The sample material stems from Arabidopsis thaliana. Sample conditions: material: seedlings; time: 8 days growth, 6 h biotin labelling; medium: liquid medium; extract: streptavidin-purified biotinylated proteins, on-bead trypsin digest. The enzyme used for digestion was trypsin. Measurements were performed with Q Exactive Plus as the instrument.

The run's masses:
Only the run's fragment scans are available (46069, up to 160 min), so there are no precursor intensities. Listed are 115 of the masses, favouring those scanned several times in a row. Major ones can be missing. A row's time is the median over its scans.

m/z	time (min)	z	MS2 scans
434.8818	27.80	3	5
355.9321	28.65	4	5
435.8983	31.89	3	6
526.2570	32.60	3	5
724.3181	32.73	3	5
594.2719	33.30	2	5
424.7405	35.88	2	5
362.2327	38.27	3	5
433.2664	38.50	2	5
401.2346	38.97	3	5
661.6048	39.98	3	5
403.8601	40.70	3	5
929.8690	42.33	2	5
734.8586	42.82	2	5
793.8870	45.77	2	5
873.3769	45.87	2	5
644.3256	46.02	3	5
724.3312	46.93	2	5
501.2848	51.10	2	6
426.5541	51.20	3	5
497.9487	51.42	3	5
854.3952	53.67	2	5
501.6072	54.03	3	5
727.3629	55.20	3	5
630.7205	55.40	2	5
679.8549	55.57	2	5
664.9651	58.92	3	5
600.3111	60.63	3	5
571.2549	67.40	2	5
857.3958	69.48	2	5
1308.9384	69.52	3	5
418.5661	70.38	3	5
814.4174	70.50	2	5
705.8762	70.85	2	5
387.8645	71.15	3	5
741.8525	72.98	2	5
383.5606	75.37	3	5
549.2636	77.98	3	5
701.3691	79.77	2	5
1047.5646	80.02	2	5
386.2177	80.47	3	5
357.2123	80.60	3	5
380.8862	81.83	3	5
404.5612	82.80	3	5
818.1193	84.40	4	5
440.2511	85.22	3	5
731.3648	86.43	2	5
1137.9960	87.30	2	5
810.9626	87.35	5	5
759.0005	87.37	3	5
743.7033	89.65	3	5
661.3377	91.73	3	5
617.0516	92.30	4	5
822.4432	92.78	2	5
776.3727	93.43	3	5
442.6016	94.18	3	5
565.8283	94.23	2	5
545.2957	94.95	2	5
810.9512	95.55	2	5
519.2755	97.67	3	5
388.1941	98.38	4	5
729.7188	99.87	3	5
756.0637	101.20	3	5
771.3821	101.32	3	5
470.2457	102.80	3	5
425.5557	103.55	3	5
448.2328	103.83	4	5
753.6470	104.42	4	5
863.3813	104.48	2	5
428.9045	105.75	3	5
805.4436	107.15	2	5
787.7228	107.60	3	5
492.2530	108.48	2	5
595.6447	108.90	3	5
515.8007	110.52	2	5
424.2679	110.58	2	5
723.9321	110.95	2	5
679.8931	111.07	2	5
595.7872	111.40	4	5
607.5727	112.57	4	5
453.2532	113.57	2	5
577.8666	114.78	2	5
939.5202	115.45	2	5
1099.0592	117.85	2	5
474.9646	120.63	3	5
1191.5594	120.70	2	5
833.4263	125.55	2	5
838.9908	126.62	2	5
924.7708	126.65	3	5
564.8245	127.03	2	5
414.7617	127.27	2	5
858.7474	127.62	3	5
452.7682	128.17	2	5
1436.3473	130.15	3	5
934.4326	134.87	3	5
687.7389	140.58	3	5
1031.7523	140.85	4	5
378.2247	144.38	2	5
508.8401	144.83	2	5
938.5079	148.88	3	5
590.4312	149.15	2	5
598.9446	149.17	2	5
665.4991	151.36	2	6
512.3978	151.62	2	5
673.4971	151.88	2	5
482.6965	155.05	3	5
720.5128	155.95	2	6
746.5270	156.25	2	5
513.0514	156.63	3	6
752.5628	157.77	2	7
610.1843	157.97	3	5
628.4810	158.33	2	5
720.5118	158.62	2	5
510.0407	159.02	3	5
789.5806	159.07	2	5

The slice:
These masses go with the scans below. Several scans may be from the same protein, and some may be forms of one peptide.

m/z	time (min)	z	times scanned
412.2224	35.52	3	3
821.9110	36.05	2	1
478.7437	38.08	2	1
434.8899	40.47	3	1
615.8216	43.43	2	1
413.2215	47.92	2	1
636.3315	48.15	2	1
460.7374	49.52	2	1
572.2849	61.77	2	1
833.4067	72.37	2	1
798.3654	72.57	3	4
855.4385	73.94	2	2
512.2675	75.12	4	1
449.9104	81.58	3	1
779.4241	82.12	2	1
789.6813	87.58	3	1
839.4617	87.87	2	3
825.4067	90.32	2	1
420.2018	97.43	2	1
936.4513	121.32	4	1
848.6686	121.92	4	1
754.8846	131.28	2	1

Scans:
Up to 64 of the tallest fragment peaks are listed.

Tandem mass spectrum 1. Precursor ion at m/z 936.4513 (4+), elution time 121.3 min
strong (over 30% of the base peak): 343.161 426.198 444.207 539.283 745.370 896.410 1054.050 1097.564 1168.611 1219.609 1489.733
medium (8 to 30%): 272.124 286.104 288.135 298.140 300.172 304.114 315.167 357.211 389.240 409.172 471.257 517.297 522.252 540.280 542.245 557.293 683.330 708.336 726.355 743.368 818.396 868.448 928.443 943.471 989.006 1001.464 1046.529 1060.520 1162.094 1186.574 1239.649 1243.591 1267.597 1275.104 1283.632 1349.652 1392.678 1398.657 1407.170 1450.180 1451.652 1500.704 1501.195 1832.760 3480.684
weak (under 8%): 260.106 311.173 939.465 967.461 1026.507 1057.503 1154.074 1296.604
Peptide candidates:
* DNLTLWTSDMQDESPEEIKEAAAPKPAEEQKEI: 0.90
Peak assignments: 426.198 [b4-H2O], 539.283 [b5-H2O], 343.161 [b3], 444.207 [b4], 1168.611 [y10], 1219.609 [y22^2], 1097.564 [y20^2], 1054.050 [y19^2], 943.471 [y8], 1283.632 [y23^2], 1450.180 [y26^2], 1501.195 [y27^2 13C], 557.293 [b5], 272.124 [EAA internal], 1275.104 [y23-NH3^2], 1162.094 [y21^2], 304.114 [TSD internal], 726.355 [b6-NH3], 389.240 [y3], 1239.649 [y11], 743.368 [b6], 288.135 [WT internal], 517.297 [y4], 1500.704 [y27^2], 300.172 [LW internal], 315.167 [a3], 298.140 [PAE internal], 286.104 [TSD-H2O internal], 260.106 [MQ internal], 311.173 [AAAP internal]

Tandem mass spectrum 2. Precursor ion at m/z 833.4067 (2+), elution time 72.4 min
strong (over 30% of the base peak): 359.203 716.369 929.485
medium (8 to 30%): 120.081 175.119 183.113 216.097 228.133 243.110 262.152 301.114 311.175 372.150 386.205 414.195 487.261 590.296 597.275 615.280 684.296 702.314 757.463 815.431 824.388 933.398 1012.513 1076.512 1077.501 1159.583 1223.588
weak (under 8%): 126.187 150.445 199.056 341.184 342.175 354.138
Peptide candidates:
* LNTNFM[Oxidation]NVTQQPSR: 0.99
Peak assignments: 359.203 [y3], 716.369 [y6], 929.485 [y8], 228.133 [b2], 815.431 [y7], 487.261 [y4], 175.119 [y1], 1012.513 [y9-CH4SO], 1076.512 [y9], 1159.583 [y10-CH4SO], 1223.588 [y10], 216.097 [NT internal], 120.081 [immonium F], 262.152 [y2], 590.296 [b5], 311.175 [b3-H2O], 824.388 [p-H2O^2], 933.398 [b8-NH3], 342.175 [y3-NH3]

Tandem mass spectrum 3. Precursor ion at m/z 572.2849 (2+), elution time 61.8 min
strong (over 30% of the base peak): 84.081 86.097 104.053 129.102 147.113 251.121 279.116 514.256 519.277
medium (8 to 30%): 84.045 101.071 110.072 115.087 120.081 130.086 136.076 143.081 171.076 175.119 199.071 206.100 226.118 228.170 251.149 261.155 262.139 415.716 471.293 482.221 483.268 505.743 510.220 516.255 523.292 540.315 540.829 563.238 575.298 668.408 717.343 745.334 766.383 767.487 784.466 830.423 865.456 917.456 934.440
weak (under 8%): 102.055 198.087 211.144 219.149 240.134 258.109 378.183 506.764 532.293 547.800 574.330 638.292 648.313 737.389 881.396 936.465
Peptide candidates:
* MFVKS[Phospho]PLNK: 0.99
Peak assignments: 129.102 [y1-H2O], 86.097 [immonium L/I], 251.121 [a2], 84.081 [immonium K-NH3], 147.113 [y1], 104.053 [immonium M], 279.116 [b2], 471.293 [y4], 261.155 [y2], 540.315 [y5-H3PO4], 523.292 [p-H3PO4^2], 130.086 [y1-NH3], 668.408 [y6-H3PO4], 120.081 [immonium F], 766.383 [y6], 865.456 [y7], 228.170 [VK internal], 575.298 [b5-H3PO4], 378.183 [b3], 211.144 [PL internal], 506.764 [y8^2], 638.292 [y5]

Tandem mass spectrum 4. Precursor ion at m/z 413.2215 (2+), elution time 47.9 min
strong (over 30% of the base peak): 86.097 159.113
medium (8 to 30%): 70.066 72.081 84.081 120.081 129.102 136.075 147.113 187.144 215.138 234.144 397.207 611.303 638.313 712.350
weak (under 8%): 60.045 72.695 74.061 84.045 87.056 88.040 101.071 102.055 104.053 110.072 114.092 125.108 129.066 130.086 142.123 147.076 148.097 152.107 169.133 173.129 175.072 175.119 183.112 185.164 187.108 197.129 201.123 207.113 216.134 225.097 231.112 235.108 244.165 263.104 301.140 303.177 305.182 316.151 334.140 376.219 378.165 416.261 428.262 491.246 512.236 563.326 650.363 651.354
Peptide candidates:
* LTVDYSK: 0.99
Peak assignments: 86.097 [immonium L/I], 72.081 [immonium V], 187.144 [a2], 234.144 [y2], 611.303 [y5], 712.350 [y6], 84.081 [immonium K-NH3], 129.102 [y1-H2O], 397.207 [y3], 147.113 [y1], 215.138 [b2], 136.075 [immonium Y], 60.045 [immonium S], 512.236 [y4], 74.061 [immonium T], 216.134 [y2-H2O], 197.129 [b2-H2O], 130.086 [y1-NH3], 173.129 [TV-CO internal], 316.151 [TVD internal], 201.123 [TV internal], 378.165 [VDY internal], 88.040 [immonium D], 183.112 [TV-H2O internal]

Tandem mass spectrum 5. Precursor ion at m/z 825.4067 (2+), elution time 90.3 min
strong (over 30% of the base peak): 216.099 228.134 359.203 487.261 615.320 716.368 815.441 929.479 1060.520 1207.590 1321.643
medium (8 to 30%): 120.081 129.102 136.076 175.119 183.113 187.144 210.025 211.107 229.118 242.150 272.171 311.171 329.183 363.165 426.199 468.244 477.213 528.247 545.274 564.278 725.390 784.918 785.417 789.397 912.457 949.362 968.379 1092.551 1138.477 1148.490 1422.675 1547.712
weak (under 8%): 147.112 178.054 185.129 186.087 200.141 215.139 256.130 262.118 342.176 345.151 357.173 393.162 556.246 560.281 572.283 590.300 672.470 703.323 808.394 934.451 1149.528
Against scan 2, the neutral mass is about 16.00 Da lighter. Recurring here: that scan's b2, y1, y3, y4, y6, y7 and y8. Moved by the same mass: that scan's y9 to 1060.520, y10 to 1207.590.
Peptide candidates:
* LNTNFMNVTQQPSR: 0.99
Peak assignments: 1060.520 [y9], 716.368 [y6], 929.479 [y8], 359.203 [y3], 1207.590 [y10], 228.134 [b2], 815.441 [y7], 216.099 [NT internal], 1321.643 [y11], 487.261 [y4], 615.320 [y5], 1422.675 [y12], 175.119 [y1], 311.171 [b3-H2O], 120.081 [immonium F], 211.107 [b2-NH3], 329.183 [b3], 363.165 [TNF internal], 426.199 [b4-NH3], 912.457 [y8-NH3], 572.283 [b5-H2O], 934.451 [b8], 703.323 [b6-H2O], 262.118 [NF internal], 342.176 [y3-NH3], 200.141 [a2]

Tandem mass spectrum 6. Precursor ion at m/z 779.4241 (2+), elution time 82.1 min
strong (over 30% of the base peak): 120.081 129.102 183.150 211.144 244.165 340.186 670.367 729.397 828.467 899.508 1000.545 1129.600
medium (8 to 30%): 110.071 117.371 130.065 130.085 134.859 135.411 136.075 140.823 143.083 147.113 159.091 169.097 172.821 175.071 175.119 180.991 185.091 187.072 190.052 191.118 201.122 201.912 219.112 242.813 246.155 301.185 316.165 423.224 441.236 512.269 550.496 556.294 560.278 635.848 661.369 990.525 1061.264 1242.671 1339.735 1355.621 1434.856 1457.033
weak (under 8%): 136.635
Peptide candidates:
* AFPIETAVSNARPGK: 0.99
Peak assignments: 670.367 [y13^2], 183.150 [PI-CO internal], 729.397 [y7], 1000.545 [y10], 1129.600 [y11], 828.467 [y8], 129.102 [y1-H2O], 899.508 [y9], 211.144 [PI internal], 340.186 [PIE internal], 120.081 [immonium F], 1339.735 [y13], 191.118 [a2], 147.113 [y1], 512.269 [PIETA internal], 219.112 [b2], 441.236 [PIET internal], 130.085 [y1-NH3], 301.185 [y3], 316.165 [b3], 661.369 [y13-H2O^2], 1242.671 [y12], 556.294 [y11-H2O^2]

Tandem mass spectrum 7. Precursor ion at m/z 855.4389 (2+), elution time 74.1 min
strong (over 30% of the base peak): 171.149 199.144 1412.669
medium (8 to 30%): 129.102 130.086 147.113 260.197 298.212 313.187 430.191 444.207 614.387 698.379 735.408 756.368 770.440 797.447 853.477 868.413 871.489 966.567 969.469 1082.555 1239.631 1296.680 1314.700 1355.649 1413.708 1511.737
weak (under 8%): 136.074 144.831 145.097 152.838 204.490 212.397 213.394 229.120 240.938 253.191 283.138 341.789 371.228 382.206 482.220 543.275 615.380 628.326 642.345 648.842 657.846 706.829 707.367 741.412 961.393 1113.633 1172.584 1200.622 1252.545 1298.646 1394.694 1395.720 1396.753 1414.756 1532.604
Peptide candidates:
* VVVGGSELTSS[Phospho]PKEIK: 0.85
* VVVGGSELTS[Phospho]SPKEIK: 0.10
The doubt is over which residue is modified.
Peak assignments for the first candidate: 199.144 [b2], 171.149 [a2], 1412.669 [y13], 614.387 [y5], 969.469 [y8], 260.197 [y2], 1511.737 [y14], 756.368 [y14^2], 147.113 [y1], 1082.555 [y9], 298.212 [b3], 1314.700 [y13-H3PO4], 770.440 [y7-H3PO4], 129.102 [y1-H2O], 1355.649 [y12], 871.489 [y8-H3PO4], 868.413 [y7], 313.187 [VVGG internal], 130.086 [y1-NH3], 628.326 [b7], 1113.633 [y10-H3PO4], 371.228 [y3-H2O], 657.846 [y13-H3PO4^2], 706.829 [y13^2], 741.412 [b8]

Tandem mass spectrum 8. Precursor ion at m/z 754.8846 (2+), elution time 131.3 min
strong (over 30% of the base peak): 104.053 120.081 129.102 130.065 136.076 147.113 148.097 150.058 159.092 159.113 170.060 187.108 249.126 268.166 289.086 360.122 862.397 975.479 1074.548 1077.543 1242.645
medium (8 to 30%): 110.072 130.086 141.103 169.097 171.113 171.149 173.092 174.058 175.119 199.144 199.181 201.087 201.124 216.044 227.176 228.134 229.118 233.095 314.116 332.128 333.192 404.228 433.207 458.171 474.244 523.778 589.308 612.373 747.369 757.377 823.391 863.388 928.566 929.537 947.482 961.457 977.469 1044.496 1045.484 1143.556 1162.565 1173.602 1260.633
Peptide candidates:
* LGFDEGKDIVVSVM: 0.99
Peak assignments: 120.081 [immonium F], 975.479 [b9], 150.058 [y1], 1074.548 [b10], 249.126 [y2], 1242.645 [b12-H2O], 862.397 [b8], 104.053 [immonium M], 171.113 [b2], 1173.602 [b11], 1260.633 [b12], 433.207 [b4], 947.482 [a9], 747.369 [b7]

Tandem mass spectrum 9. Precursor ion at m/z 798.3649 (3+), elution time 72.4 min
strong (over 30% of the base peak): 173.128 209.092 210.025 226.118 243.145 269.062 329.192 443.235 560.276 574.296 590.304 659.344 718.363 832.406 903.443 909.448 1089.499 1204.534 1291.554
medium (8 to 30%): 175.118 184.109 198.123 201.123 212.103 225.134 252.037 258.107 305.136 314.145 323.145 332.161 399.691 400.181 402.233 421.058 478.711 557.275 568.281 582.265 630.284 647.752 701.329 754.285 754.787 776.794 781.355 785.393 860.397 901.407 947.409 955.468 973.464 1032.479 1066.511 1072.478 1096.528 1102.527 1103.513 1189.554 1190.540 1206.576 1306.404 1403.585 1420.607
Peptide candidates:
* NKPSFPNSTESN[Deamidated]GEANQFNGPR: 0.99
Peak assignments: 903.443 [y8], 1291.554 [y12], 590.304 [y5], 832.406 [y7], 226.118 [b2-NH3], 329.192 [y3], 574.296 [b5], 1204.534 [y11], 443.235 [y4], 1089.499 [y10], 718.363 [y6], 243.145 [b2], 1102.527 [b10], 314.145 [ANQ internal], 1420.607 [y13], 1189.554 [b11], 332.161 [PSF internal], 1032.479 [y9], 184.109 [PN-CO internal], 785.393 [b7], 225.134 [b2-H2O], 557.275 [b5-NH3], 701.329 [y6-NH3], 175.118 [y1], 1403.585 [y13-NH3], 1072.478 [y10-NH3], 973.464 [b9], 212.103 [PN internal], 955.468 [b9-H2O], 400.181 [PNST internal], 630.284 [PSFPNS internal], 258.107 [GEA internal]

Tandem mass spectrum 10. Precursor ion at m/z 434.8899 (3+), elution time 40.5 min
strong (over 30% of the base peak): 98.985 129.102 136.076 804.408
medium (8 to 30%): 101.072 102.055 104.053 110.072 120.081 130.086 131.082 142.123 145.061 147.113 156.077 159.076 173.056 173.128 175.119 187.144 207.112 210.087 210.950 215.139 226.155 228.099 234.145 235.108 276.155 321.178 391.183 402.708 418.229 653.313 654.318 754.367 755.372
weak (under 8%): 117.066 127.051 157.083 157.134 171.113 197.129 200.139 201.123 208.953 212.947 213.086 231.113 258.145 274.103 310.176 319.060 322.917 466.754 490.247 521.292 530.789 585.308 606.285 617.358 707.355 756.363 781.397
Peptide candidates:
* N[Deamidated]GTPKPDASISSK: 0.95
Peak assignments: 129.102 [y1-H2O], 804.408 [y8], 147.113 [y1], 321.178 [y3], 145.061 [a2], 130.086 [y1-NH3], 173.056 [b2], 234.145 [y2], 402.708 [y8^2], 521.292 [y5], 274.103 [b3], 585.308 [y12-H2O^2], 466.754 [y9^2], 707.355 [y7]

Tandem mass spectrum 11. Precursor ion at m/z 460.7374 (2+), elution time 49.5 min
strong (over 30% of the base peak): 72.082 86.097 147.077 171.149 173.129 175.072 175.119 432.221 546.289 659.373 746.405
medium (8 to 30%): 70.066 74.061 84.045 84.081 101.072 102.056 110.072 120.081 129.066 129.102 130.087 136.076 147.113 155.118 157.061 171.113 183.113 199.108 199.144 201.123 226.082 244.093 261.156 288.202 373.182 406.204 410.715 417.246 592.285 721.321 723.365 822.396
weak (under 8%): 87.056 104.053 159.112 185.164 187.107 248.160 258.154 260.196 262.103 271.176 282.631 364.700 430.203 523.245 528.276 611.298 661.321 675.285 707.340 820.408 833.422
Peptide candidates:
* SSSLEEIR: 0.99
Peak assignments: 546.289 [y4], 86.097 [immonium L/I], 746.405 [y6], 147.077 [a2], 175.072 [b2], 659.373 [y5], 173.129 [SL-CO internal], 175.119 [y1], 288.202 [y2], 244.093 [b3-H2O], 102.056 [immonium E], 417.246 [y3], 84.045 [immonium E-H2O], 157.061 [b2-H2O], 201.123 [SL internal], 183.113 [SL-H2O internal], 528.276 [y4-H2O], 262.103 [b3], 364.700 [y6-H2O^2], 271.176 [y2-NH3]

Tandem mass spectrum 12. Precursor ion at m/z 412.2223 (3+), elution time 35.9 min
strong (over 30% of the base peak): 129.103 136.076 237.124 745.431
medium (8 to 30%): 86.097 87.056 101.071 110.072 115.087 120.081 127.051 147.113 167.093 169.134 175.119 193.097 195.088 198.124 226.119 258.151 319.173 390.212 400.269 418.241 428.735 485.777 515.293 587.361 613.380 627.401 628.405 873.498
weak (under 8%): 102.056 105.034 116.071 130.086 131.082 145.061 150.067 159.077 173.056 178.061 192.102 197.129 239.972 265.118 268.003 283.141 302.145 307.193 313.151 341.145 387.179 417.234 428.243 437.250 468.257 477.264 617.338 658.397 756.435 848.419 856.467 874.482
Peptide candidates:
* TYPQSAGNIRK: 0.99
Peak assignments: 237.124 [a2], 129.103 [y1-H2O], 745.431 [y7], 136.076 [immonium Y], 86.097 [immonium L/I], 485.777 [y9^2], 101.071 [immonium Q], 873.498 [y8], 428.735 [y8-NH3^2], 87.056 [immonium N], 147.113 [y1], 587.361 [y5], 265.118 [b2], 428.243 [y8-H2O^2], 437.250 [y8^2], 658.397 [y6], 313.151 [PQS internal], 130.086 [y1-NH3], 856.467 [y8-NH3], 477.264 [y9-NH3^2]

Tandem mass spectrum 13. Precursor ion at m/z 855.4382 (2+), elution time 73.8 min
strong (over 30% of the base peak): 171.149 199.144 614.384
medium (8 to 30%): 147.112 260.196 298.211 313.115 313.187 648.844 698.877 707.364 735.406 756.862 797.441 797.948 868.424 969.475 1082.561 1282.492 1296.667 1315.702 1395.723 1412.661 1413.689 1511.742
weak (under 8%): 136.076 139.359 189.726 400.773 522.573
The same precursor as scan 7 and at about the same time. Shared peaks include that scan's y1, y2, y5, y7, y8, y9, y13 and y14.
Peptide candidates:
* VVVGGSELTSS[Phospho]PKEIK: 0.85
* VVVGGSELTS[Phospho]SPKEIK: 0.10
The doubt is over which residue is modified.
Peak assignments for the first candidate: 199.144 [b2], 171.149 [a2], 614.384 [y5], 1412.661 [y13], 147.112 [y1], 1511.742 [y14], 260.196 [y2], 1082.561 [y9], 969.475 [y8], 313.187 [VVGG internal], 298.211 [b3], 868.424 [y7]

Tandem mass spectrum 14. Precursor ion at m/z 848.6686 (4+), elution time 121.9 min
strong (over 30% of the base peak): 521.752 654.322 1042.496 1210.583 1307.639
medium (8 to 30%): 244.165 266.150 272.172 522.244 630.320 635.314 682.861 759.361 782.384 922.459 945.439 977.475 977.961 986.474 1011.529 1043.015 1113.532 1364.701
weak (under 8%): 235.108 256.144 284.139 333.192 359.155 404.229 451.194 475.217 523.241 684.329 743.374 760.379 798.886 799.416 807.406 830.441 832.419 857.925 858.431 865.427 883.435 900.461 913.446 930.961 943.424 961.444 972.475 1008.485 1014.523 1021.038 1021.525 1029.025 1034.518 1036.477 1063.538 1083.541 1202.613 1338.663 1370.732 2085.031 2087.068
Peptide candidates:
* SPEHALFTKPVYDQTEQLPPAPWETQEPR: 0.99
Peak assignments: 654.322 [y11^2], 1042.496 [y8], 1307.639 [y11], 1210.583 [y10], 521.752 [y8^2], 986.474 [b17^2], 266.150 [PPA internal], 272.172 [y2], 1043.015 [b18^2], 759.361 [y6], 635.314 [b6], 1113.532 [y9], 630.320 [y5], 782.384 [b7], 945.439 [y7], 977.475 [b17-H2O^2], 1011.529 [b9], 977.961 [b17-NH3^2], 883.435 [b8], 913.446 [b16-H2O^2], 807.406 [b14^2], 858.431 [b15^2 13C], 284.139 [PW internal], 2085.031 [b18], 256.144 [PW-CO internal], 359.155 [QTE internal], 857.925 [b15^2], 451.194 [b4], 760.379 [b20^3], 743.374 [b13^2], 798.886 [b14-NH3^2], 865.427 [b8-H2O], 475.217 [PVYD internal]

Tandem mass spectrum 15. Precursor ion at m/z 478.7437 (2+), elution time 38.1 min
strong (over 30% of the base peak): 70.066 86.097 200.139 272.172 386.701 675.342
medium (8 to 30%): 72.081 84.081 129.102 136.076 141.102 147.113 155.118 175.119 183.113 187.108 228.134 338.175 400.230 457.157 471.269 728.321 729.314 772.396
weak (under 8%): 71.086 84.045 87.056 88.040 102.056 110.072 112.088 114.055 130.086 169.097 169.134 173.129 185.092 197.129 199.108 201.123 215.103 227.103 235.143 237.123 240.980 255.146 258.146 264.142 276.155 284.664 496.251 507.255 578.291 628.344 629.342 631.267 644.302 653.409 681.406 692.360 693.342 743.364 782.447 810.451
Peptide candidates:
* [Acetyl]-AAPPASSSAR: 0.99
Peak assignments: 70.066 [immonium P], 386.701 [y8^2], 675.342 [y7], 338.175 [y7^2], 772.396 [y8], 175.119 [y1], 578.291 [y6], 507.255 [y5], 185.092 [b2], 114.055 [b1], 112.088 [immonium R-NH3]

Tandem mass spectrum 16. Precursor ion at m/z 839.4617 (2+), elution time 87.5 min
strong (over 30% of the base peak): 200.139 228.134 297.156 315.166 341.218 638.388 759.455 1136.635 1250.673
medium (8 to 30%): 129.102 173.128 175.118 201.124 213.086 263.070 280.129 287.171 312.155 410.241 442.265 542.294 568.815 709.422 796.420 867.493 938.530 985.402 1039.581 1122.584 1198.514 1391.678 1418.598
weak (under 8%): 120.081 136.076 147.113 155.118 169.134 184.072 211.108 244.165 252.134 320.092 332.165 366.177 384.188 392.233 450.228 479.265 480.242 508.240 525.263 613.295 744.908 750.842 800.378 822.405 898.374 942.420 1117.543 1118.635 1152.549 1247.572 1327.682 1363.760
Peptide candidates:
* NLSLNPTASAAPVTPPK: 0.99
Peak assignments: 1136.635 [y12], 341.218 [y3], 228.134 [b2], 297.156 [b3-H2O], 315.166 [b3], 638.388 [y6], 1250.673 [y13], 200.139 [a2], 129.102 [y1-H2O], 867.493 [y9], 410.241 [b4-H2O], 442.265 [y4], 173.128 [LS-CO internal], 201.124 [LS internal], 709.422 [y7], 1039.581 [y11], 287.171 [a3], 938.530 [y10], 542.294 [b5], 568.815 [y12^2], 525.263 [b5-NH3], 244.165 [y2], 211.108 [b2-NH3], 1363.760 [y14], 384.188 [NPTA internal], 147.113 [y1]

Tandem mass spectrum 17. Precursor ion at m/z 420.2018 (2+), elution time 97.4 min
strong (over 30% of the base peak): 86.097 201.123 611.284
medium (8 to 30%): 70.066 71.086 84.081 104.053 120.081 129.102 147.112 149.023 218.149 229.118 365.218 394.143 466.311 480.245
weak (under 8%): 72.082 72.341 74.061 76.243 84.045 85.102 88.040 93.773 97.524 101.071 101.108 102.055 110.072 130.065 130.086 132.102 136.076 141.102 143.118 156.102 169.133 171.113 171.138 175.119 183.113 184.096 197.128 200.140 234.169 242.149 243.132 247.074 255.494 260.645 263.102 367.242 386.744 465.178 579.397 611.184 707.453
Peptide candidates:
* DLMDFAK: 0.99
Peak assignments: 201.123 [a2], 86.097 [immonium L/I], 611.284 [y5], 480.245 [y4], 120.081 [immonium F], 147.112 [y1], 218.149 [y2], 104.053 [immonium M], 365.218 [y3], 129.102 [y1-H2O], 229.118 [b2], 394.143 [MDF internal], 84.081 [immonium K-NH3], 247.074 [MD internal], 88.040 [a1], 130.086 [y1-NH3], 200.140 [y2-H2O], 263.102 [DF internal], 465.178 [MDFA internal], 101.108 [immonium K]

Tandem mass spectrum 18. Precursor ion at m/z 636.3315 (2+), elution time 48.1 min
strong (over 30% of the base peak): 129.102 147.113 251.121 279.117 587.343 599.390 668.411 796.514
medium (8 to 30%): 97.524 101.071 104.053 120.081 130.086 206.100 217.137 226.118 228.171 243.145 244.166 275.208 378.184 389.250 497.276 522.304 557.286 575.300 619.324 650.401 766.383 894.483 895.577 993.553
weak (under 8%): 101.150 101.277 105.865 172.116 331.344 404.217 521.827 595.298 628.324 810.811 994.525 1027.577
Against scan 3, this peptide measures about 128.09 Da heavier. Recurring here: scan 3's b2, b3 and y1. Moved by the same mass: scan 3's y2 to 389.250 (y3 here), y4 to 599.390 (y5 here), y5 to 766.383 (y6 here), y6 to 894.483 (y7 here), y7 to 993.553 (y8 here).
Peptide candidates:
* MFVKS[Phospho]PLNKK: 0.99
Peak assignments: 129.102 [y1-H2O], 251.121 [a2], 279.117 [b2], 587.343 [p-H3PO4^2], 599.390 [y5], 796.514 [y7-H3PO4], 668.411 [y6-H3PO4], 147.113 [y1], 104.053 [immonium M], 130.086 [y1-NH3], 389.250 [y3], 993.553 [y8], 275.208 [y2], 895.577 [y8-H3PO4], 228.171 [VK internal], 894.483 [y7], 378.184 [b3], 497.276 [y8^2], 575.300 [b5-H3PO4], 243.145 [NK internal], 120.081 [immonium F], 766.383 [y6], 1027.577 [b9-H3PO4], 521.827 [y9-H3PO4^2]

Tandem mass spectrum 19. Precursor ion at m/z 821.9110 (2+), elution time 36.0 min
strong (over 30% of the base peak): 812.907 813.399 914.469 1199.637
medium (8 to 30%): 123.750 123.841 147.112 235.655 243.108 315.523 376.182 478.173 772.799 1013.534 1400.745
Peptide candidates:
* QNNSSVVGERPVNDK: 0.90
Peak assignments: 914.469 [y8], 813.399 [p-NH3^2], 812.907 [p-H2O^2], 1199.637 [y11], 147.112 [y1], 1013.534 [y9], 243.108 [b2], 376.182 [y3]

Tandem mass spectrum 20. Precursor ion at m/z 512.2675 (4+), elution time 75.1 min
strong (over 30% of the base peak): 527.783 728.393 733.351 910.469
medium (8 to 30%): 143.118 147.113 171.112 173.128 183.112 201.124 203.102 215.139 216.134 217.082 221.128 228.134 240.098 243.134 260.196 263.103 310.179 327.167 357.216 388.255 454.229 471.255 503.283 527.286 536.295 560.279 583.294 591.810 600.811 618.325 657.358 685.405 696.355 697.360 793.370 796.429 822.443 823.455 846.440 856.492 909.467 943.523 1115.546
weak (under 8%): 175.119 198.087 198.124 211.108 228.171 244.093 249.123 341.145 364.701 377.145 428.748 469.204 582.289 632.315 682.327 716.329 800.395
Peptide candidates:
* KVENFDLEQSKPQDQLK: 0.99
Peak assignments: 728.393 [y6], 733.351 [b6], 527.783 [y9-NH3^2], 454.229 [b4-NH3], 471.255 [b4], 527.286 [y9-H2O^2], 147.113 [y1], 591.810 [y10-H2O^2], 216.134 [SK internal], 618.325 [b5], 600.811 [y10^2], 846.440 [b7], 503.283 [y4], 536.295 [y9^2], 357.216 [b3], 388.255 [y3], 657.358 [y11^2], 215.139 [LE-CO internal], 943.523 [y8], 243.134 [LE internal], 260.196 [y2], 263.103 [FD internal], 856.492 [y7], 364.701 [y6^2], 244.093 [EN internal], 428.748 [y7^2], 716.329 [b6-NH3], 341.145 [PQD internal], 228.171 [b2], 198.124 [SK-H2O internal], 469.204 [PQDQ internal], 582.289 [PQDQL internal], 377.145 [NFD internal]

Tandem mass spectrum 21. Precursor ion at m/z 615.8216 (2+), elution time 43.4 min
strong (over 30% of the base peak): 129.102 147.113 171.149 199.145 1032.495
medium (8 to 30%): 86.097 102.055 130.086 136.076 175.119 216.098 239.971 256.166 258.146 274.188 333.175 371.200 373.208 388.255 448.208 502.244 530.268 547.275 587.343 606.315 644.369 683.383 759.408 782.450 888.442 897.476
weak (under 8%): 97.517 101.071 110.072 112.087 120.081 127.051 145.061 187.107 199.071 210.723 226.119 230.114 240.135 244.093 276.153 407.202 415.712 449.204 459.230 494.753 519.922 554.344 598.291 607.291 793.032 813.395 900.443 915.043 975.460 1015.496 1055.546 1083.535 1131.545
Peptide candidates:
* VVGSEN[Deamidated]GAQLQK: 0.99
Peak assignments: 171.149 [a2], 1032.495 [y10], 129.102 [y1-H2O], 147.113 [y1], 199.145 [b2], 759.408 [y7], 86.097 [immonium L/I], 644.369 [y6], 587.343 [y5], 388.255 [y3], 130.086 [y1-NH3], 102.055 [immonium E], 256.166 [b3], 258.146 [y2-NH3], 888.442 [y8], 244.093 [N[Deamidated]GA internal], 975.460 [y9], 127.051 [GS-H2O internal], 101.071 [immonium Q], 145.061 [GS internal]

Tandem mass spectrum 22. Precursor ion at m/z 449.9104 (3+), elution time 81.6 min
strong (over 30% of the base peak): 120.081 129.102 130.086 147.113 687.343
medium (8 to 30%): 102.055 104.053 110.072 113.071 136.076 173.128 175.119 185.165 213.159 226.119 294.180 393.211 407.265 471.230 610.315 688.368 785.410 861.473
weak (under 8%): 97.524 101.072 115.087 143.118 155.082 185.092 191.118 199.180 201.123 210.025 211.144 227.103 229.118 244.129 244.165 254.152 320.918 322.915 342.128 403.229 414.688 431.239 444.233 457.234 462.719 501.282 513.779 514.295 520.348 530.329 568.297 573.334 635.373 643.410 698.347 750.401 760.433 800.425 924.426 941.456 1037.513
Peptide candidates:
* KDDKPEDILFK: 0.99
Peak assignments: 129.102 [y1-H2O], 120.081 [immonium F], 147.113 [y1], 130.086 [y1-NH3], 294.180 [y2], 861.473 [y7], 610.315 [y10^2], 226.119 [b2-H2O], 471.230 [b8^2], 407.265 [y3], 102.055 [immonium E], 635.373 [y5], 924.426 [b8-NH3], 244.129 [b2], 342.128 [b3-NH3], 227.103 [b2-NH3], 414.688 [b7^2], 1037.513 [b9-NH3], 941.456 [b8], 444.233 [p-NH3^3], 431.239 [y7^2], 568.297 [PEDIL internal], 462.719 [b8-NH3^2], 520.348 [y4]

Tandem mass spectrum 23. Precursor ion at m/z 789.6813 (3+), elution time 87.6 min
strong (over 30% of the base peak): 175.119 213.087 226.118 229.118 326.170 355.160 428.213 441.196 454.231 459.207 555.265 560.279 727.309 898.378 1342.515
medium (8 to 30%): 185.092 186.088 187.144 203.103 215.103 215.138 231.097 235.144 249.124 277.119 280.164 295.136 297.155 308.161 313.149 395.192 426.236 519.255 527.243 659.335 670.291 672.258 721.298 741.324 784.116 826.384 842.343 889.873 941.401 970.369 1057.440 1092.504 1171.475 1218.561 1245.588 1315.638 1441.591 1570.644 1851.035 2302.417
Peptide candidates:
* ETLDLPQEVGNDDDVGDGGHER: 0.99
Peak assignments: 441.196 [b4-H2O], 898.378 [y17^2], 555.265 [y5], 727.309 [y7], 226.118 [PQ internal], 355.160 [y7-H2O^2], 1342.515 [y13], 459.207 [b4], 229.118 [LD internal], 326.170 [b3-H2O], 213.087 [b2-H2O], 175.119 [y1], 454.231 [DLPQ internal], 826.384 [y8], 1441.591 [y14], 889.873 [y17-NH3^2], 187.144 [TL-CO internal], 1570.644 [y15], 1171.475 [y11], 941.401 [y9], 670.291 [y6], 215.138 [TL internal], 231.097 [b2], 721.298 [y14^2], 203.103 [a2], 215.103 [DV internal]

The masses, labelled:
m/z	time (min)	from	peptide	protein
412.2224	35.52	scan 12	TYPQSAGNIRK	ELF5A-2
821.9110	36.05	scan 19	QNNSSVVGERPVNDK	REC2
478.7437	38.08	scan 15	[Acetyl]-AAPPASSSAR	GRF4
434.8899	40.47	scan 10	N[Deamidated]GTPKPDASISSK	REC2
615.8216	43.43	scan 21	VVGSEN[Deamidated]GAQLQK	GWD3
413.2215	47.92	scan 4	LTVDYSK	GWD3
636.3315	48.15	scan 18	MFVKS[Phospho]PLNKK	REC2
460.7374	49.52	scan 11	SSSLEEIR	PREP1 (or a close relative)
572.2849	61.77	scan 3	MFVKS[Phospho]PLNK	REC2
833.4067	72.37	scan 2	LNTNFM[Oxidation]NVTQQPSR	REC2
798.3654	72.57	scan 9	NKPSFPNSTESN[Deamidated]GEANQFNGPR	REC2
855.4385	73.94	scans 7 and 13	VVVGGSELTSS[Phospho]PKEIK (site uncertain)	REC2
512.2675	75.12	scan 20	KVENFDLEQSKPQDQLK	REC2
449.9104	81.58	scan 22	KDDKPEDILFK	TOL3
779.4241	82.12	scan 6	AFPIETAVSNARPGK	REC2
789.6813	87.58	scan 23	ETLDLPQEVGNDDDVGDGGHER	GWD3
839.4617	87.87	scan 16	NLSLNPTASAAPVTPPK	TOL3
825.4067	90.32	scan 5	LNTNFMNVTQQPSR	REC2
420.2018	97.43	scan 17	DLMDFAK	TOL3
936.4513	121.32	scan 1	DNLTLWTSDMQDESPEEIKEAAAPKPAEEQKEI	GRF4
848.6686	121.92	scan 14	SPEHALFTKPVYDQTEQLPPAPWETQEPR	TOL3
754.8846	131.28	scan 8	LGFDEGKDIVVSVM	ELF5A-2

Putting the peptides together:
- Scans 1 and 15: 2 peptides of 14-3-3-like protein GF14 phi (GRF4, P46077). These scans cover residues 2-11 and 235-267 of its 267 residues.
- Scans 2, 3, 5, 6, 7, 9, 10, 13, 18, 19 and 20: 9 peptides of Protein REDUCED CHLOROPLAST COVERAGE 2 (REC2, F4JKH6). These scans cover residues 1124-1136, 1214-1230, 1270-1283, 1316-1340, 1443-1458, 1469-1483 and 1647-1668 of its 1819 residues.
- Scans 4, 21 and 23: 3 peptides of Phosphoglucan, water dikinase, chloroplastic (GWD3, Q6ZY51). These scans cover residues 169-190, 200-211 and 1137-1143 of its 1196 residues.
- Scans 8 and 12: 2 peptides of Eukaryotic translation initiation factor 5A-2 (ELF5A-2, Q93VP3). These scans cover residues 18-28 and 128-141 of its 159 residues.
- Scans 14, 16, 17 and 22: 4 peptides of TOM1-like protein 3 (TOL3, Q9LPL6). These scans cover residues 383-411 and 453-487 of its 506 residues.